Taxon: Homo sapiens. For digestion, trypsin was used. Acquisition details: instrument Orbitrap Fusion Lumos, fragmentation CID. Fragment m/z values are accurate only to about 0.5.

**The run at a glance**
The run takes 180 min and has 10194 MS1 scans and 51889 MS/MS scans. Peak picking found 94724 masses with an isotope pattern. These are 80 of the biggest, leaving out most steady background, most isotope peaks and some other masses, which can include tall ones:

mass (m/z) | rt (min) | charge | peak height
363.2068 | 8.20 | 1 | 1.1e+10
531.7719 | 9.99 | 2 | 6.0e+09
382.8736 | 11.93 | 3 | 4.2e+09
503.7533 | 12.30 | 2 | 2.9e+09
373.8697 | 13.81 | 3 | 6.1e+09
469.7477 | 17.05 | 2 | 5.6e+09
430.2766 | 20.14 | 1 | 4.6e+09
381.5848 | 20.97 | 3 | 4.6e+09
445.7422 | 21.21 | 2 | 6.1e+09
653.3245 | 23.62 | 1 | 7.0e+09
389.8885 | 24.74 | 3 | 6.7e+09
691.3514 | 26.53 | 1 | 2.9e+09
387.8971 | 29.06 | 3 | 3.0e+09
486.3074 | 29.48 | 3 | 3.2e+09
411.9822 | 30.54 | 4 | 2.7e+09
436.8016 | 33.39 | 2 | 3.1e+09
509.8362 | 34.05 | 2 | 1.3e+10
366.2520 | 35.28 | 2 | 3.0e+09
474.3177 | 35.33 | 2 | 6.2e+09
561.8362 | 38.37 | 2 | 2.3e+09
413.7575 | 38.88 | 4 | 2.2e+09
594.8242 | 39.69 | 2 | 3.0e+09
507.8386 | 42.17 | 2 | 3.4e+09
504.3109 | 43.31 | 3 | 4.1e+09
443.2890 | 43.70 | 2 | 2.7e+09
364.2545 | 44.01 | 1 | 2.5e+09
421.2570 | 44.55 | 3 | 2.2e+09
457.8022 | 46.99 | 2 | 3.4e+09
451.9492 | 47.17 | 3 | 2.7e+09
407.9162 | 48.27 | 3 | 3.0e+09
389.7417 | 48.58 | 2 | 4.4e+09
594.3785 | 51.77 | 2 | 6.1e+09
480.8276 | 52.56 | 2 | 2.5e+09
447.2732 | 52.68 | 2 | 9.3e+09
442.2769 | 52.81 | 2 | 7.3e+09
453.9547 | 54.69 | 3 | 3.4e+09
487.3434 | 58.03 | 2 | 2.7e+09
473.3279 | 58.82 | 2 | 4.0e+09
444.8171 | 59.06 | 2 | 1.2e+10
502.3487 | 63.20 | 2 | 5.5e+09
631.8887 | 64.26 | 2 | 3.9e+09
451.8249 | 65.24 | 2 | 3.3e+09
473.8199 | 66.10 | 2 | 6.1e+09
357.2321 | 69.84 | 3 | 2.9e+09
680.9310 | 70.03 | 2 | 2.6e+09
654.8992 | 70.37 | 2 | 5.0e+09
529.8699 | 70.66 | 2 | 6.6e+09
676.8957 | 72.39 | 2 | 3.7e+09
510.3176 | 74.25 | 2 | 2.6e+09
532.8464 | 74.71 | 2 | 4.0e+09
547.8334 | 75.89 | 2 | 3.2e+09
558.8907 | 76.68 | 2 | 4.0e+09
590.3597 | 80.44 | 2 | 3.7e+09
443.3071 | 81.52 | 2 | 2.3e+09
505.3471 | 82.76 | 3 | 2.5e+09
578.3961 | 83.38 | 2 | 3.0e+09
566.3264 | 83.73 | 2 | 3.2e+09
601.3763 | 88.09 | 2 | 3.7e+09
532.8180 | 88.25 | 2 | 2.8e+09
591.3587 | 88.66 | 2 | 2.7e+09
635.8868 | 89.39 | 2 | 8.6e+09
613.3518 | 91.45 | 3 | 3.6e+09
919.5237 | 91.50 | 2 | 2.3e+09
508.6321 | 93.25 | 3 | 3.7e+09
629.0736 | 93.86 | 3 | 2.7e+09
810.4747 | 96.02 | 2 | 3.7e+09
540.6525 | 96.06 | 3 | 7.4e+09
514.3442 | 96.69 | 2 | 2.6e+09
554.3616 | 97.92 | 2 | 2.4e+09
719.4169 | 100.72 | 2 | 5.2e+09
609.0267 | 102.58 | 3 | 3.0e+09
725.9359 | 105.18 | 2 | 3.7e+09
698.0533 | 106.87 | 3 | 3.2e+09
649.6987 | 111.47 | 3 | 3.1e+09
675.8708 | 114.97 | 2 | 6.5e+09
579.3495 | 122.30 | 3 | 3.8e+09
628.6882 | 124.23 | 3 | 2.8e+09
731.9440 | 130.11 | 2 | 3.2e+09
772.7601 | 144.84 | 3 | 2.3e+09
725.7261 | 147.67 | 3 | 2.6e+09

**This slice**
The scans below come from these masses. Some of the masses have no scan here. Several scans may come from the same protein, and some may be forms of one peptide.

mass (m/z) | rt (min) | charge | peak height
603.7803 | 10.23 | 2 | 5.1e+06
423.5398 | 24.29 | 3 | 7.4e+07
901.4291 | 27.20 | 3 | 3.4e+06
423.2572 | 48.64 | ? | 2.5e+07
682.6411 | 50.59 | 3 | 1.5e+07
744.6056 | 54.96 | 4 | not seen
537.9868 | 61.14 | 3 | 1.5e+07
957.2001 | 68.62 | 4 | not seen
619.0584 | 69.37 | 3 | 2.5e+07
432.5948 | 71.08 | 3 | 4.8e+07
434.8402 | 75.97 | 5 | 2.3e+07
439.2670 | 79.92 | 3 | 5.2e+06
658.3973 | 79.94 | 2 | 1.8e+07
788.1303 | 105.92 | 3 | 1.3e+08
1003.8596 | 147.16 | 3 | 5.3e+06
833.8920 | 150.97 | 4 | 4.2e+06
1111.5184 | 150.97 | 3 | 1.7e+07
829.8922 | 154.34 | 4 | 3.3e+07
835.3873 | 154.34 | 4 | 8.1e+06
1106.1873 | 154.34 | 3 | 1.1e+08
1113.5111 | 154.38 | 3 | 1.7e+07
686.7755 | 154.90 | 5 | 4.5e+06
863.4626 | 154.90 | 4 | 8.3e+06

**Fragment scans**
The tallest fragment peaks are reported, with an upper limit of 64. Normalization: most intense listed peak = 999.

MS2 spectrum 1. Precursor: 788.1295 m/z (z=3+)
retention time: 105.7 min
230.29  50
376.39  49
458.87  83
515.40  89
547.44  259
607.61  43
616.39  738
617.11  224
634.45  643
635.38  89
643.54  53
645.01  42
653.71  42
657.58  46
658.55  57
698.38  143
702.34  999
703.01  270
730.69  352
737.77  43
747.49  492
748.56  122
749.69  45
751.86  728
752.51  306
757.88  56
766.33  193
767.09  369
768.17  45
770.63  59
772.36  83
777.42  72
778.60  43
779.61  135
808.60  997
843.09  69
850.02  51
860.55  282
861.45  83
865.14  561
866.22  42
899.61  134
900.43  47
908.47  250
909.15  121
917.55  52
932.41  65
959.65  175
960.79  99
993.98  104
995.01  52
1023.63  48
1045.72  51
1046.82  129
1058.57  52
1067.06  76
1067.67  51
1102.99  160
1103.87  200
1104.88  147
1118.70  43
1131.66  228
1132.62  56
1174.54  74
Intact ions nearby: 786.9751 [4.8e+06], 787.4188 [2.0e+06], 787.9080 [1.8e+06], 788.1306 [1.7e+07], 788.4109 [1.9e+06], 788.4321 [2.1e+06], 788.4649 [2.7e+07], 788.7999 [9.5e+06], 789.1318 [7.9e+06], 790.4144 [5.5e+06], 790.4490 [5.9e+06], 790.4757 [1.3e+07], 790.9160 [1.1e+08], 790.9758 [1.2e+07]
Assignments: 376.39: y1 +K(tmt), 547.44: y3 +GN, 634.45: y4 +S, 747.49: y5 +I, 860.55: y6 +I, 959.65: y7 +V, 1131.66: y9 +GD, 1023.63: y15(2+), 458.87: b4(2+), 515.40: b5(2+) +I, 702.34: b9(2+), 751.86: b10(2+) +V, 808.60: b11(2+) +I, 865.14: b12(2+) +I, 908.47: b13(2+) +S, 993.98: b15(2+) +GN, 779.61: y13-18(2+), 770.63: b3-17, 616.39: b7(2+) or y4-18, 899.61: b4-17 or b13-18(2+), 635.38: y4 M+1, 748.56: y5 M+1, 861.45: y6 M+1, 960.79: y7 M+1, 1132.62: y9 M+1
Leading candidate: (tmt)-SLK(tmt)EISDGDVIISGNK(tmt)
Confidence in the match: 0.99
Protein: Epidermal growth factor receptor (EGFR, P00533)

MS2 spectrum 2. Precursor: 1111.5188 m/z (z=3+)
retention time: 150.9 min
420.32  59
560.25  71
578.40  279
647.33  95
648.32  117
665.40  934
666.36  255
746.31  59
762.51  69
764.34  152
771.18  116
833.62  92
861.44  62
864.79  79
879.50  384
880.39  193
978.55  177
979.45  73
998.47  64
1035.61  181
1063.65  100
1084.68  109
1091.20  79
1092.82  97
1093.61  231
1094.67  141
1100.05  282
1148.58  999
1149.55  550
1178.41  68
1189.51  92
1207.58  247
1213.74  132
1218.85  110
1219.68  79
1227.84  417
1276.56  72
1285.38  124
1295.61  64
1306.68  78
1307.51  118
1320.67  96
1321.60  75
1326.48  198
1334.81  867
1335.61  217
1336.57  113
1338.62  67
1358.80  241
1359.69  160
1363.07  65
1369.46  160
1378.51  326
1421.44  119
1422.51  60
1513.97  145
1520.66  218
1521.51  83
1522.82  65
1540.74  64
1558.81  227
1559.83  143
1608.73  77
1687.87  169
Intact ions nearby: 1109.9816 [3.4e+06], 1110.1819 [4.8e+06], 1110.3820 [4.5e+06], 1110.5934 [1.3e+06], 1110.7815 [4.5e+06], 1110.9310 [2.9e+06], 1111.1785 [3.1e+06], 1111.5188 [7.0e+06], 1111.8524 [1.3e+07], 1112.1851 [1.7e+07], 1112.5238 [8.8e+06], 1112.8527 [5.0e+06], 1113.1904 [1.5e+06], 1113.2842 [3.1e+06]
Assignments: 420.32: y3 +MNR, 578.40: y5 +GT, 665.40: y6 +S, 764.34: y7 +V, 879.50: y8 +D, 978.55: y9 +V, 1093.61: y10 +D, 1207.58: y11 +N, 1338.62: y12 +M, 762.51: b5, 833.62: b6 +A, 1035.61: b8 +SD, 1148.58: b9 +L, 1358.80: b11 +PL, 1558.81: b13 +SI, 1687.87: b14 +E, 1063.65: b17(2+) +C(cam)FM, 1178.41: b19(2+) +ND, 1227.84: b20(2+) +V, 1285.38: b21(2+) +D, 1334.81: b22(2+) +V, 1522.82: b26(2+), 560.25: y5-18, 647.33: y6-18, 861.44: y8-18, 1189.51: y11-18, 1320.67: y12-18, 1218.85: b20-18(2+), 1513.97: b26-18(2+), 648.32: y6-17 or b4, 1378.51: b23(2+) or y25(2+), 666.36: y6 M+1, 880.39: y8 M+1, 979.45: y9 M+1, 1094.67: y10 M+1, 1149.55: b9 M+1, 1359.69: b11 M+1, 1559.83: b13 M+1
Leading candidate: (tmt)-LM(ox)SANASDLPLSIEC(cam)FMNDVDVSGTMNR
Confidence in the match: 0.99
Protein: Heat shock 70 kDa protein 4 (HSPA4, P34932)

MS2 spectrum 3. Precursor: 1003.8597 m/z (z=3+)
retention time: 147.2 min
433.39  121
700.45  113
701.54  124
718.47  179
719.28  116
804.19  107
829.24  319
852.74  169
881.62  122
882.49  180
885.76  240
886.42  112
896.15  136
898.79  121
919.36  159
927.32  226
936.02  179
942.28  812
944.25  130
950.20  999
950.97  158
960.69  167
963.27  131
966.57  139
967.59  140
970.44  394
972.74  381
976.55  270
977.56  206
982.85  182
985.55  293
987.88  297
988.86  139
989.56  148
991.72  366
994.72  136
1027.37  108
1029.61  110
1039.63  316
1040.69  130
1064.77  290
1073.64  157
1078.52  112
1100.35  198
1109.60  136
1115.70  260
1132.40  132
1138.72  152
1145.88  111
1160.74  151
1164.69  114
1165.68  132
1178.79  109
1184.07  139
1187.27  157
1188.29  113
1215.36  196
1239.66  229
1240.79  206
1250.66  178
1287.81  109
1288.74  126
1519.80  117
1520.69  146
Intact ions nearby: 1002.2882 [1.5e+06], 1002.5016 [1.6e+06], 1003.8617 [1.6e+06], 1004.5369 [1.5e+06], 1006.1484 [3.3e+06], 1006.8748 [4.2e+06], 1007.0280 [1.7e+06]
Assignments: 433.39: y2 +GK(tmt), 1039.63: y8, 1138.72: y9 +V, 1239.66: y10 +T, 1519.80: b11, 829.24: b12(2+) +H, 885.76: b13(2+) +L, 936.02: b14(2+) +T, 985.55: b15(2+) +V, 1164.69: b19(2+), 1215.36: b20(2+) +T, 1288.74: b21(2+) +F, 976.55: b15-18(2+), 1040.69: y8 M+1, 1240.79: y10 M+1
Leading candidate: (tmt)-FESIPDMLELDHLTVSGDVTFGK(tmt) isolated at M+1
Confidence in the match: 0.50
Protein: UTP--glucose-1-phosphate uridylyltransferase (UGP2, Q16851), if the peptide is right

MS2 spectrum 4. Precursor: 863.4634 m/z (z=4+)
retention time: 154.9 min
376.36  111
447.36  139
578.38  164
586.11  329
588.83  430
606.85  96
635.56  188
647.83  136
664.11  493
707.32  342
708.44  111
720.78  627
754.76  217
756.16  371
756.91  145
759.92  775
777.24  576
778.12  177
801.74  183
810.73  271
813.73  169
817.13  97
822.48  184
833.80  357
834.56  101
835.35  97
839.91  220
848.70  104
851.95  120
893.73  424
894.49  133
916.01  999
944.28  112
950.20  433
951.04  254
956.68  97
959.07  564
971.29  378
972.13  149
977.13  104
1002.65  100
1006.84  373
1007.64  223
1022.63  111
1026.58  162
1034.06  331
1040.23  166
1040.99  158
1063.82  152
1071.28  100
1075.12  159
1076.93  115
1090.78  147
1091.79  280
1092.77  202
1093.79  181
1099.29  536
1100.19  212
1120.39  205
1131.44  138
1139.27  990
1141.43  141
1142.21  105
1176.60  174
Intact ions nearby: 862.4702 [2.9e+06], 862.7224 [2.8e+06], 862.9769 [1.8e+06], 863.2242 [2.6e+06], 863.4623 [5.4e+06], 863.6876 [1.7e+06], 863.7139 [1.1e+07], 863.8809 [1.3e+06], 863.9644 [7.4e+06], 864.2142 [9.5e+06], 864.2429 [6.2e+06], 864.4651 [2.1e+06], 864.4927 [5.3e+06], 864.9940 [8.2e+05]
Assignments: no assignments
Leading candidate: unidentified

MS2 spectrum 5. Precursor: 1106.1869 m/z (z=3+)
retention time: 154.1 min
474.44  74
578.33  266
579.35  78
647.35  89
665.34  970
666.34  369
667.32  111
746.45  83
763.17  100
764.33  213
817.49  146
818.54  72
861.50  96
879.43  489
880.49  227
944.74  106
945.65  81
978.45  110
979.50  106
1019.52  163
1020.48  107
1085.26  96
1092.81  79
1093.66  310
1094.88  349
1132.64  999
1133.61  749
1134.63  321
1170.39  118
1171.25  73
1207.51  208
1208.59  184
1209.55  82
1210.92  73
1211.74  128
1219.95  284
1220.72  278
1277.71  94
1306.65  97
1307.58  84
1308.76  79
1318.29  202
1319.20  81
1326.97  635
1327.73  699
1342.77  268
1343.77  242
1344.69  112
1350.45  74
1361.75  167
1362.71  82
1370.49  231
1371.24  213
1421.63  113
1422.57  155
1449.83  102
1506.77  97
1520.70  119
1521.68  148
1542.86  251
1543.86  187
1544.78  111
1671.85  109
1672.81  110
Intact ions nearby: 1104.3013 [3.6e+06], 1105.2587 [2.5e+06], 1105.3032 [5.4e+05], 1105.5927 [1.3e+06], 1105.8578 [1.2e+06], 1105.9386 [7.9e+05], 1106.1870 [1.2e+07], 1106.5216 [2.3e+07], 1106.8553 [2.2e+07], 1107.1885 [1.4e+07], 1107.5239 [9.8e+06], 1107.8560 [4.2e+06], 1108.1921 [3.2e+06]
Against scan 2, the neutral mass is about 16.00 Da lighter. The peaks in common include that scan's y5, y6, y7, y8, y9 and y11. Shifted by that mass: scan 2's b5 to 746.45, b6 to 817.49, b8 to 1019.52, b9 to 1132.64, b11 to 1342.77.
Assignments: 578.33: y5, 665.34: y6 +S, 764.33: y7 +V, 879.43: y8 +D, 978.45: y9 +V, 1207.51: y11 +ND, 944.74: y16(2+), 1092.81: y19(2+) +PLS, 1422.57: y26(2+), 474.44: b2 +(tmt)-LM, 746.45: b5 +SAN, 817.49: b6 +A, 1019.52: b8 +SD, 1132.64: b9 +L, 1342.77: b11 +PL, 1542.86: b13 +SI, 1671.85: b14 +E, 1170.39: b19(2+), 1219.95: b20(2+) +V, 1326.97: b22(2+) +DV, 647.35: y6-18, 861.50: y8-18, 1211.74: b10-18, 579.35: y5 M+1, 666.34: y6 M+1, 818.54: b6 M+1, 880.49: y8 M+1, 1020.48: b8 M+1, 1133.61: b9 M+1, 1208.59: y11 M+1, 1343.77: b11 M+1, 1543.86: b13 M+1, 1672.81: b14 M+1
Leading candidate: (tmt)-LMSANASDLPLSIEC(cam)FMNDVDVSGTMNR
Confidence in the match: 0.99
Protein: Heat shock 70 kDa protein 4 (HSPA4, P34932)

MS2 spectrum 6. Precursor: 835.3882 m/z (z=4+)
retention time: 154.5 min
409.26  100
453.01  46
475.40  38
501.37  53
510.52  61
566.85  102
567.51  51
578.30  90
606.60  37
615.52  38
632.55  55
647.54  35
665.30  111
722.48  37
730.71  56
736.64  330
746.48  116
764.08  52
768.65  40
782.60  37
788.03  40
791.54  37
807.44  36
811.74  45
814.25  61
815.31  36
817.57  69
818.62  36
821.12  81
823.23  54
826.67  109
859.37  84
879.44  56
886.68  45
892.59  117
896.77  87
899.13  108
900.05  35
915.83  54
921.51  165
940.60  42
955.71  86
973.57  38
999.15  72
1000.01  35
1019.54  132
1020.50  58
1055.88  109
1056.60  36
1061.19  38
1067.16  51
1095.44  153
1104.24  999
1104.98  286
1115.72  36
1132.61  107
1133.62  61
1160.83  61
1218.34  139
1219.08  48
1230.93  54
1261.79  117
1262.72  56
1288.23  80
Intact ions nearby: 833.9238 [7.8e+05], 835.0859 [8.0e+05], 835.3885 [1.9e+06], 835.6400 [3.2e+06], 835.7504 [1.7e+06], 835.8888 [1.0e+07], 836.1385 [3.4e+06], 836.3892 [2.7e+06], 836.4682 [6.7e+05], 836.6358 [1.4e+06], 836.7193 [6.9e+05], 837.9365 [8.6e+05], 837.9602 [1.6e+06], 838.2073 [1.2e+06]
Compared with scan 5, the neutral mass is about 21.98 Da heavier. Recurring here: that scan's b5, b6, b8, b9, y5, y6 and y8. Moved by the same mass, divided by the ion's charge: that scan's y16(2+) to 955.71, y19(2+) to 1104.24.
Assignments: 578.30: y5, 665.30: y6 +S, 879.44: y8 +DV, 899.13: y15(2+), 955.71: y16(2+) +I, 999.15: y17(2+) +S, 1104.24: y19(2+) +PL, 1218.34: y21(2+) +DL, 1261.79: y22(2+) +S, 746.48: b5, 817.57: b6 +A, 409.26: b6(2+), 1019.54: b8 +SD, 1132.61: b9 +L, 566.85: b9(2+), 1055.88: b17(2+) or y18(2+), 1288.23: b21(2+) or y23-18(2+), 818.62: b6 M+1, 1020.50: b8 M+1, 1133.62: b9 M+1
Leading candidate: (tmt)-LMSANASDLPLSIEC(cam)FMNDVDVSGTMNR plus a sodium ion in place of a proton (+21.982 Da), site not determined
Confidence in the match: 0.90
Protein: Heat shock 70 kDa protein 4 (HSPA4, P34932)

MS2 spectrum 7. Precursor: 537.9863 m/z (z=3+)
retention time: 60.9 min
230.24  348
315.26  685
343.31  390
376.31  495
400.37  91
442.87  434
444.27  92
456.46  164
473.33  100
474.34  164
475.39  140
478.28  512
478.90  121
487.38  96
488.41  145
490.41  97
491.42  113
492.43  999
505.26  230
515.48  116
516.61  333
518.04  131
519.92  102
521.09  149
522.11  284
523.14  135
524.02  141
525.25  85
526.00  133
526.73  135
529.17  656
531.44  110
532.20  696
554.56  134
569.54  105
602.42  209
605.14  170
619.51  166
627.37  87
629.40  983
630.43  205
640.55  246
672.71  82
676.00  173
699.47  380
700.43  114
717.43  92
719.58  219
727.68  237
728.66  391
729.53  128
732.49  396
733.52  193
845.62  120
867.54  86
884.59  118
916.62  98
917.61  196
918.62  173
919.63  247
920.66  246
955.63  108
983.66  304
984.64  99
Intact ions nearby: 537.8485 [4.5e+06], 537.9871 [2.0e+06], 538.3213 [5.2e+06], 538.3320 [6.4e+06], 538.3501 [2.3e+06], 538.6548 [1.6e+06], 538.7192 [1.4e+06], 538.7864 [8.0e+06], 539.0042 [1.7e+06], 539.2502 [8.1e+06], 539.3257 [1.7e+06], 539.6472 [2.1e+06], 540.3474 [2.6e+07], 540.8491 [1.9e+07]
Assignments: 629.40: y7, 315.26: y7(2+), 728.66: y8 +V, 627.37: b3 +(tmt)-RLQ, 884.59: b6 +SLG, 442.87: b6(2+), 983.66: b7 +V, 492.43: b7(2+), 569.54: b9(2+) +PG, 640.55: b11(2+) +AA, 676.00: b12(2+) +A, 719.58: b13(2+) +S, 867.54: b6-17, 605.14: b10(2+) or y13-18(2+), 630.43: y7 M+1, 729.53: y8 M+1, 984.64: b7 M+1
Leading candidate: (tmt)-RLQSLGVPGAAASR
Confidence in the match: 0.99
Protein: Magnesium-dependent phosphatase 1 (MDP1, Q86V88)

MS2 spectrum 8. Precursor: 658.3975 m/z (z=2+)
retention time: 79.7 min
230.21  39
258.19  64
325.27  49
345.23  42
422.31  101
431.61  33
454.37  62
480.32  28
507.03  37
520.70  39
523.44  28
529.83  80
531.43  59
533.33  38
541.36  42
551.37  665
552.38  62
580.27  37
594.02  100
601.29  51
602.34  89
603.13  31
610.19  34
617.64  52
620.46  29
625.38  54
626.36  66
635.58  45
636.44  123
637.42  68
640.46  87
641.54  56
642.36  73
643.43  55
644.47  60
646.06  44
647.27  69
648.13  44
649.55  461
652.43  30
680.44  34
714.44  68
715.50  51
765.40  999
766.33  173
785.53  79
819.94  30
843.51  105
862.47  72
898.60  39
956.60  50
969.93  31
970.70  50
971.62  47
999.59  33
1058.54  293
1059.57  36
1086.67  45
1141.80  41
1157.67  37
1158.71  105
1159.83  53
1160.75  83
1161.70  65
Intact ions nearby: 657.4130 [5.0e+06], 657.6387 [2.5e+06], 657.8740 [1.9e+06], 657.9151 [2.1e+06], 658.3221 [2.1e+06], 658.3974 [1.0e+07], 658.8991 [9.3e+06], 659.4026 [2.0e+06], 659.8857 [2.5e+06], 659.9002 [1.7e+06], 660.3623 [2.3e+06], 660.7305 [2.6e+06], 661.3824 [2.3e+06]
Assignments: 601.29: y5, 714.44: y6 +L, 785.53: y7 +A, 898.60: y8 +L, 999.59: y9 +T, 531.43: b3 +(tmt)-STL, 602.34: b4 +A, 843.51: b6 +LQ, 956.60: b7 +L, 1141.80: b9 +GQ, 649.55: parent-18(2+)
Leading candidate: (tmt)-STLALQLGQR
Confidence in the match: 0.90
Protein: tRNA dimethylallyltransferase (TRIT1, Q9H3H1)

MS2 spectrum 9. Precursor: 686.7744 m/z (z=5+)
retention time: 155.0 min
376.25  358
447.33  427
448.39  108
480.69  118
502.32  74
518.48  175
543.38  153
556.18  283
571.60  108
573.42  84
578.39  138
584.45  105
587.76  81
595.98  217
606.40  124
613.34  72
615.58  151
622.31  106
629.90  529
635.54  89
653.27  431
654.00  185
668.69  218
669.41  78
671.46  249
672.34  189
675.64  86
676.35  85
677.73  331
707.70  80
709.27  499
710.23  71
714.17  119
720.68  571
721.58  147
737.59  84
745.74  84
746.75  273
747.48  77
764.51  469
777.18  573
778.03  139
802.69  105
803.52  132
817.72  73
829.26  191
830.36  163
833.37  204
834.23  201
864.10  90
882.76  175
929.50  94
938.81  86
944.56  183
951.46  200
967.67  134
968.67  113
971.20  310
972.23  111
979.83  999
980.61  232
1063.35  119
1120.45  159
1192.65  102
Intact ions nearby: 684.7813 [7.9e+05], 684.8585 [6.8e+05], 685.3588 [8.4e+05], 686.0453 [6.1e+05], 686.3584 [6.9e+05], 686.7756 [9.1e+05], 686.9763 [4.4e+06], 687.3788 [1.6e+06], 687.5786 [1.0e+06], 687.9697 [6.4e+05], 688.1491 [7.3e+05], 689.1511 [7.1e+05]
Assignments: 376.25: y1 +K(tmt), 447.33: y2 +A, 578.39: y3 +M, 595.98: y9(2+), 882.76: y14(2+), 938.81: y15(2+) +I, 556.18: b3 +(tmt)-LGR, 653.27: b4 +P, 720.68: b12(2+), 777.18: b13(2+) +I, 833.37: b14(2+) +I, 971.20: b16(2+) +C(cam)D, 1063.35: b18(2+) +IA, 448.39: y2 M+1
Leading candidate: (tmt)-LGRPTLSSEVGIIIC(cam)DIANPASLDEMAK(tmt) isolated at M+1
Confidence in the match: 0.65
Close rivals: (tmt)-LGRPTLSSEVGIIIC(cam)DIAN(deam)PASLDEMAK(tmt) [0.35]
Deamidation and a 13C precursor both add about 1 Da.
Protein: Saccharopine dehydrogenase-like oxidoreductase (SCCPDH, Q8NBX0)

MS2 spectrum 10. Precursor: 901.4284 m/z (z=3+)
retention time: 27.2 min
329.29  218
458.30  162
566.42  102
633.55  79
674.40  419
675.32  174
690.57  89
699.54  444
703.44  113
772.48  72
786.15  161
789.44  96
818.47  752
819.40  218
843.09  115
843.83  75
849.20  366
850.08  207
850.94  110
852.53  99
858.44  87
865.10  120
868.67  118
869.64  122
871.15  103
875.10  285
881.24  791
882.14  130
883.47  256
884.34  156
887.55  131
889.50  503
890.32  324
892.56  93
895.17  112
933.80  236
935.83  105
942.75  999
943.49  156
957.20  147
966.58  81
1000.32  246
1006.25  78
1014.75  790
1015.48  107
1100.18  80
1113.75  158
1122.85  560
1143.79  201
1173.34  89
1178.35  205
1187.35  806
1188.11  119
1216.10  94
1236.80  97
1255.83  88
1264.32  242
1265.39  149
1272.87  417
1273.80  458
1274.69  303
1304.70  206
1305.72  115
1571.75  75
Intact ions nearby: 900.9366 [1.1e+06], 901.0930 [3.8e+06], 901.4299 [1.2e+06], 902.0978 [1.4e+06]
Assignments: 329.29: y3 +GPR, 458.30: y4 +E, 674.40: y6 +SE, 789.44: y7 +D, 566.42: y10(2+) +EGR, 699.54: y12(2+) +HE, 942.75: y14(2+) +K(tmt)E, 1000.32: y15(2+) +D, 1100.18: y17(2+) +AE, 1143.79: y18(2+) +S, 703.44: b5, 818.47: b6 +D, 1304.70: b8 +K(tmt)E, 786.15: b10(2+) +HE, 957.20: b13(2+) +EGR, 1014.75: b14(2+) +D, 1122.85: b16(2+) +SE, 1187.35: b17(2+) +E, 1264.32: b19(2+) +GP, 772.48: y7-17, 690.57: y12-18(2+), 1113.75: b16-18(2+), 1178.35: b17-18(2+), 895.17: parent-18(3+), 675.32: y6 M+1, 819.40: b6 M+1, 1305.72: b8 M+1
Leading candidate: (tmt)-GESAEDK(tmt)EHEEGRDSEEGPR isolated at M+1
Confidence in the match: 0.99
Protein: Hepatoma-derived growth factor-related protein 2 (HDGFL2, Q7Z4V5)

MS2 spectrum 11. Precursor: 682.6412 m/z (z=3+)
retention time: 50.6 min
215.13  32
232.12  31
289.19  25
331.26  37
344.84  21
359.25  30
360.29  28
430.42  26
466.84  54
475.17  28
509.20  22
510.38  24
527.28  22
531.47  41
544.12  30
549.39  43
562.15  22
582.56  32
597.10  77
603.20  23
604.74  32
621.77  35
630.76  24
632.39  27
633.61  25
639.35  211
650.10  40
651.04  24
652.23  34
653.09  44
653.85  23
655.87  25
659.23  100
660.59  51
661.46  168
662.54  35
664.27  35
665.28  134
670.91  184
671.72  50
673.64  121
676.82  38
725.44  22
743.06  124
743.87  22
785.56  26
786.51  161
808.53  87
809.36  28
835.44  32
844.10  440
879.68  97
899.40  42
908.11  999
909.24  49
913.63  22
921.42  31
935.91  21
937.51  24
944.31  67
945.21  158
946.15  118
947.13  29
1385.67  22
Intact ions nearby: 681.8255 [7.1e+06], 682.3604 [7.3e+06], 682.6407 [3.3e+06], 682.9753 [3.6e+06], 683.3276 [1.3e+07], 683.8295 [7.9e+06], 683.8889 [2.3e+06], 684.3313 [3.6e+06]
Assignments: 344.84: y4(2+), 597.10: y8(2+), 661.46: y9(2+) +E, 743.06: y10(2+) +Y, 844.10: y12(2+) +DS, 879.68: y13(2+) +A, 908.11: y14(2+) +G, 659.23: y15(3+) +C(cam), 232.12: b2 +AC(cam), 289.19: b3 +G, 475.17: b5 +AD, 562.15: b6 +S, 725.44: b7 +Y, 359.25: y1-17, 785.56: y5-18, 544.12: b6-18, 670.91: b12-18(2+), 786.51: y11(2+) or y5-17
Leading candidate: AC(cam)GADSYEMEEDGVRK(tmt)
Confidence in the match: 0.99
Protein: Epidermal growth factor receptor (EGFR, P00533)

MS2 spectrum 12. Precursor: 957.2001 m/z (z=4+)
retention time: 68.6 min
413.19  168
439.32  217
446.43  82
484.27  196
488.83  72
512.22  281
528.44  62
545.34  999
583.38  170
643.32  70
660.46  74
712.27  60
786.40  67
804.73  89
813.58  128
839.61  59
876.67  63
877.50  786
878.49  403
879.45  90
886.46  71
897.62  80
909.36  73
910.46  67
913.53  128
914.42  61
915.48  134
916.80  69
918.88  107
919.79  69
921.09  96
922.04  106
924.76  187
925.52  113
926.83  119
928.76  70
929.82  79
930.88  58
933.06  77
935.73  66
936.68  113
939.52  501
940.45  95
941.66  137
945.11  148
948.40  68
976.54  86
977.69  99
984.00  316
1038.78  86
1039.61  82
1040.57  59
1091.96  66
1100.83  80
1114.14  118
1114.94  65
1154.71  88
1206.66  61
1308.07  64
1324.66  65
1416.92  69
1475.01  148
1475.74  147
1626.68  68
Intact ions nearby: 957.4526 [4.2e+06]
Assignments: 877.50: y6, 439.32: y6(2+), 976.54: y7 +V, 488.83: y7(2+), 1100.83: y20(2+), 786.40: b5, 1154.71: b9, 813.58: b14(2+), 1038.78: b19(2+), 1475.01: b28(2+), 878.49: y6 M+1
Leading candidate: (tmt)-NAEQNGPVDGQGDNPGPQAAEQGTDTAVPSDSDK(tmt) isolated at M+1
Confidence in the match: 0.25
Close rivals: (tmt)-NAEQNGPVDGQGDN(deam)PGPQAAEQGTDTAVPSDSDK(tmt) [0.25]; (tmt)-NAEQNGPVDGQ(deam)GDNPGPQAAEQGTDTAVPSDSDK(tmt) [0.10]; (tmt)-NAEQN(deam)GPVDGQGDNPGPQAAEQGTDTAVPSDSDK(tmt) [0.10]
Protein: Heat shock 70 kDa protein 4 (HSPA4, P34932), if the peptide is right

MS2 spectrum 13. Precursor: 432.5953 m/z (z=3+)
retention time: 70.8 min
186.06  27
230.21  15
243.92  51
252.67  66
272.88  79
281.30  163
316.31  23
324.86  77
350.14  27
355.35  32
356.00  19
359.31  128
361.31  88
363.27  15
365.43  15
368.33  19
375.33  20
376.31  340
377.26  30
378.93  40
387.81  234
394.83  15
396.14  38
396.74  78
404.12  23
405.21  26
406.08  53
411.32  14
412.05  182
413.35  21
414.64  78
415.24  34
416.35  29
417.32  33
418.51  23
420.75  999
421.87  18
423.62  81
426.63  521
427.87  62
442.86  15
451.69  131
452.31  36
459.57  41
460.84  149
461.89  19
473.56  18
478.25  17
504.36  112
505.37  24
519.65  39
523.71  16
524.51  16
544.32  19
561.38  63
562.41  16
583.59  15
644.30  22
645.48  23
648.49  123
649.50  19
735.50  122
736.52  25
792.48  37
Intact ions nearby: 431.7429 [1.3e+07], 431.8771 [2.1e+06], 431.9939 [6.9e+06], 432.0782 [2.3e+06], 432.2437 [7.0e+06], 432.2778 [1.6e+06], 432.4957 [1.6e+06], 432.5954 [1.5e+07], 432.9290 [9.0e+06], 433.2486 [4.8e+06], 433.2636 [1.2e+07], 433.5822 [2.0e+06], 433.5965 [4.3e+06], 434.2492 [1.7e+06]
Assignments: 376.31: y1 +K(tmt), 504.36: y2 +Q, 252.67: y2(2+), 561.38: y3 +G, 281.30: y3(2+), 735.50: b5, 792.48: b6 +G, 396.74: b6(2+), 460.84: b7(2+) +Q, 387.81: b6-18(2+), 359.31: y1-17 or b5-18(2+), 648.49: b4 or y4, 426.63: parent-18(3+), 377.26: y1 M+1, 505.37: y2 M+1, 562.41: y3 M+1, 736.52: b5 M+1
Leading candidate: (tmt)-LFGTSGQK(tmt)
Confidence in the match: 0.98
Protein: Epidermal growth factor receptor (EGFR, P00533)

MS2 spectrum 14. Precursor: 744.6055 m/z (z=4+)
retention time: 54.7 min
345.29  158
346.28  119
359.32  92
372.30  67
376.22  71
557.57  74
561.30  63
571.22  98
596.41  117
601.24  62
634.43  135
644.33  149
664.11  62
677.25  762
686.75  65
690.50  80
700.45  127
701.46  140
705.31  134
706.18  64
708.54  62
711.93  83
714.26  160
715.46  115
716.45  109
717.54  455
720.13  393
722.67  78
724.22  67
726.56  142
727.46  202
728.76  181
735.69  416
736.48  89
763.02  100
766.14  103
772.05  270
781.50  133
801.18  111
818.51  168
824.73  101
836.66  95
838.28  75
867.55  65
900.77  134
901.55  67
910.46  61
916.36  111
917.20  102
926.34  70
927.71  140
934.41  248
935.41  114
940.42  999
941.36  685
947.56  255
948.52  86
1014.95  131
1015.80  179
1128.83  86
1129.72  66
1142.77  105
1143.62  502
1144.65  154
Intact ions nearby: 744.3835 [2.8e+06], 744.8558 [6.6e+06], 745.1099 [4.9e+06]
Assignments: 376.22: y1 +K(tmt), 634.43: y3 +EE, 1142.77: y5 +K(tmt)E(na), 728.76: y8(2+) +QNA, 836.66: y10(2+) +TD, 601.24: y11(3+) +E, 1014.95: y13(2+) +PM, 677.25: y13(3+), 720.13: y14(3+) +E, 818.51: b5, 947.56: b6 +E, 359.32: y1-17, 948.52: b6 M+1
Leading candidate: (tmt)-SEENEEPMETDQNAK(tmt)EEEK(tmt) + a sodium ion in place of a proton (+21.982 Da) (site open)
Confidence in the match: 0.90
Protein: Heat shock 70 kDa protein 4 (HSPA4, P34932)

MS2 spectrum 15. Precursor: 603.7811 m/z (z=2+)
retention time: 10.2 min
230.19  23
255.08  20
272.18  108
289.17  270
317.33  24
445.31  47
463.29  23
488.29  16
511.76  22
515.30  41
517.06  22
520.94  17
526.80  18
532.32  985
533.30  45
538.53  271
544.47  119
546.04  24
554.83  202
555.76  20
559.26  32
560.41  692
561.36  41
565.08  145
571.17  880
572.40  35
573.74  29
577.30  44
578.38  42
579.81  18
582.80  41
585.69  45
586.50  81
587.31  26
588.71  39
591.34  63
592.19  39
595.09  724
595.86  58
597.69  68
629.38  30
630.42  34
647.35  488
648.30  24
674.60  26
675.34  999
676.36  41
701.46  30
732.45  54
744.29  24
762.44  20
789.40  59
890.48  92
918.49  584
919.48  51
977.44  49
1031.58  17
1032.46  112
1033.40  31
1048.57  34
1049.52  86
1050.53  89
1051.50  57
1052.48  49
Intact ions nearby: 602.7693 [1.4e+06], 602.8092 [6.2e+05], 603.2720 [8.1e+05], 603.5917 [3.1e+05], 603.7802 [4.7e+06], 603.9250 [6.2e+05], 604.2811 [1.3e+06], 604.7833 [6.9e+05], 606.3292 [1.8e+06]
Assignments: 289.17: y2 +NR, 532.32: y5 +GGE, 647.35: y6 +D, 890.48: y8 +QD, 317.33: b1 +(tmt)-S, 445.31: b2 +Q, 560.41: b3 +D, 675.34: b4 +D, 732.45: b5 +G, 789.40: b6 +G, 918.49: b7 +E, 1032.46: b8 +N, 272.18: y2-17, 515.30: y5-17, 629.38: y6-18, 744.29: y7-18, 595.09: parent-18(2+), 533.30: y5 M+1, 561.36: b3 M+1, 648.30: y6 M+1, 676.36: b4 M+1, 919.48: b7 M+1, 1033.40: b8 M+1
Leading candidate: (tmt)-SQDDGGENR
Confidence in the match: 0.99
Protein: RNA-binding protein 10 (RBM10, P98175)

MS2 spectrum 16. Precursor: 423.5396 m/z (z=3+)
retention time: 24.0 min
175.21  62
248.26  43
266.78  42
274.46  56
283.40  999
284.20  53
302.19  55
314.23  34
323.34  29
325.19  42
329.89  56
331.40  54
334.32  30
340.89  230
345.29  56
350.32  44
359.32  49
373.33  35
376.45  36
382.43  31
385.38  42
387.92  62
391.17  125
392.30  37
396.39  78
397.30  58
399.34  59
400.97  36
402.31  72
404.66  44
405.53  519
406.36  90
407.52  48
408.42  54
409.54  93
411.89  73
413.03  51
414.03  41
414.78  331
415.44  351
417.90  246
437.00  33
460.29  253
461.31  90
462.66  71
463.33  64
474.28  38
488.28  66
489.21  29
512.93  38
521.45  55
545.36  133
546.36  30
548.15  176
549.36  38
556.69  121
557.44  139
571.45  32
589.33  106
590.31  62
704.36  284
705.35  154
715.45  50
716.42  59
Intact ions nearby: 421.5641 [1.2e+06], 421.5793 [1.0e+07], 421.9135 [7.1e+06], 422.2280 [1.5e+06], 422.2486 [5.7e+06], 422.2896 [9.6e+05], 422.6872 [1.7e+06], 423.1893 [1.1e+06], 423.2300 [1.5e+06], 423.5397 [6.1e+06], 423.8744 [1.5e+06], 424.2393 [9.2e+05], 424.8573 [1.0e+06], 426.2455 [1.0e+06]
Assignments: 175.21: y1 +R, 331.40: y2 +R, 283.40: y4(2+) +SF, 340.89: y5(2+) +D, 405.53: y6(2+) +E, 345.29: b1 +(tmt)-D, 460.29: b2 +D, 589.33: b3 +E, 704.36: b4 +D, 548.15: b7(2+) +SFR, 417.90: parent-18(3+), 461.31: b2 M+1, 705.35: b4 M+1
Leading candidate: (tmt)-DDEDSFRR
Confidence in the match: 0.98
Protein: 5'-3' exoribonuclease 2 (XRN2, Q9H0D6)

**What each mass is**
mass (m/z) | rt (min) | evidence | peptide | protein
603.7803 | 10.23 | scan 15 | (tmt)-SQDDGGENR | RBM10
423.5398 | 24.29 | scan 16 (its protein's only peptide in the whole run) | (tmt)-DDEDSFRR | XRN2 (rests on one peptide)
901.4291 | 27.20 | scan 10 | (tmt)-GESAEDK(tmt)EHEEGRDSEEGPR isolated at M+1 | HDGFL2
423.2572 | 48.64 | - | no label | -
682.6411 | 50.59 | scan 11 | AC(cam)GADSYEMEEDGVRK(tmt) | EGFR
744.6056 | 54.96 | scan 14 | (tmt)-SEENEEPMETDQNAK(tmt)EEEK(tmt) and a sodium ion in place of a proton (+21.982 Da), position not fixed by the fragments | HSPA4
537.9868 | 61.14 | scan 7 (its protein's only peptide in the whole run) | (tmt)-RLQSLGVPGAAASR | MDP1 (rests on one peptide)
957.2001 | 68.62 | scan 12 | (tmt)-NAEQNGPVDGQGDNPGPQAAEQGTDTAVPSDSDK(tmt) isolated at M+1 (only a guess) | HSPA4, if the peptide is right
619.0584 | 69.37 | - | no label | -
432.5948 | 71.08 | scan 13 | (tmt)-LFGTSGQK(tmt) | EGFR
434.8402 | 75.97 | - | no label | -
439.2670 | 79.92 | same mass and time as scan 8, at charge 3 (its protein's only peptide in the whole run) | (tmt)-STLALQLGQR | TRIT1 (rests on one peptide)
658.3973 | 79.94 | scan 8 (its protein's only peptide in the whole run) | (tmt)-STLALQLGQR | TRIT1 (rests on one peptide)
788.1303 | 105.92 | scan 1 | (tmt)-SLK(tmt)EISDGDVIISGNK(tmt) | EGFR
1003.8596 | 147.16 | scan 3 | (tmt)-FESIPDMLELDHLTVSGDVTFGK(tmt) isolated at M+1 (uncertain) | UGP2, if the peptide is right
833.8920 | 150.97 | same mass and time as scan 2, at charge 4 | (tmt)-LM(ox)SANASDLPLSIEC(cam)FMNDVDVSGTMNR | HSPA4
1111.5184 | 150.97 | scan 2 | (tmt)-LM(ox)SANASDLPLSIEC(cam)FMNDVDVSGTMNR | HSPA4
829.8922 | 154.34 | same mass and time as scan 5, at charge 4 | (tmt)-LMSANASDLPLSIEC(cam)FMNDVDVSGTMNR | HSPA4
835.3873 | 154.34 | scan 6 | (tmt)-LMSANASDLPLSIEC(cam)FMNDVDVSGTMNR, carrying a sodium ion in place of a proton (+21.982 Da) at an undetermined site | HSPA4
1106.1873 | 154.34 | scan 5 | (tmt)-LMSANASDLPLSIEC(cam)FMNDVDVSGTMNR | HSPA4
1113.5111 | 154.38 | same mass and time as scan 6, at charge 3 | (tmt)-LMSANASDLPLSIEC(cam)FMNDVDVSGTMNR + a sodium ion in place of a proton (+21.982 Da) (site open) | HSPA4
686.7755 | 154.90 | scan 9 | (tmt)-LGRPTLSSEVGIIIC(cam)DIANPASLDEMAK(tmt) isolated at M+1 (uncertain) | SCCPDH
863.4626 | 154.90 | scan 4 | no label | -

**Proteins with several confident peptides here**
- Scans 1, 11 and 13: 3 peptides of Epidermal growth factor receptor (EGFR, P00533). These scans cover residues 310-325, 452-467 and 480-487 of its 1210 residues.
- Scans 2, 5, 6 and 14: 2 peptides of Heat shock 70 kDa protein 4 (HSPA4, P34932). These scans cover residues 276-303 and 503-521 of its 840 residues. Scan 12 may belong here too.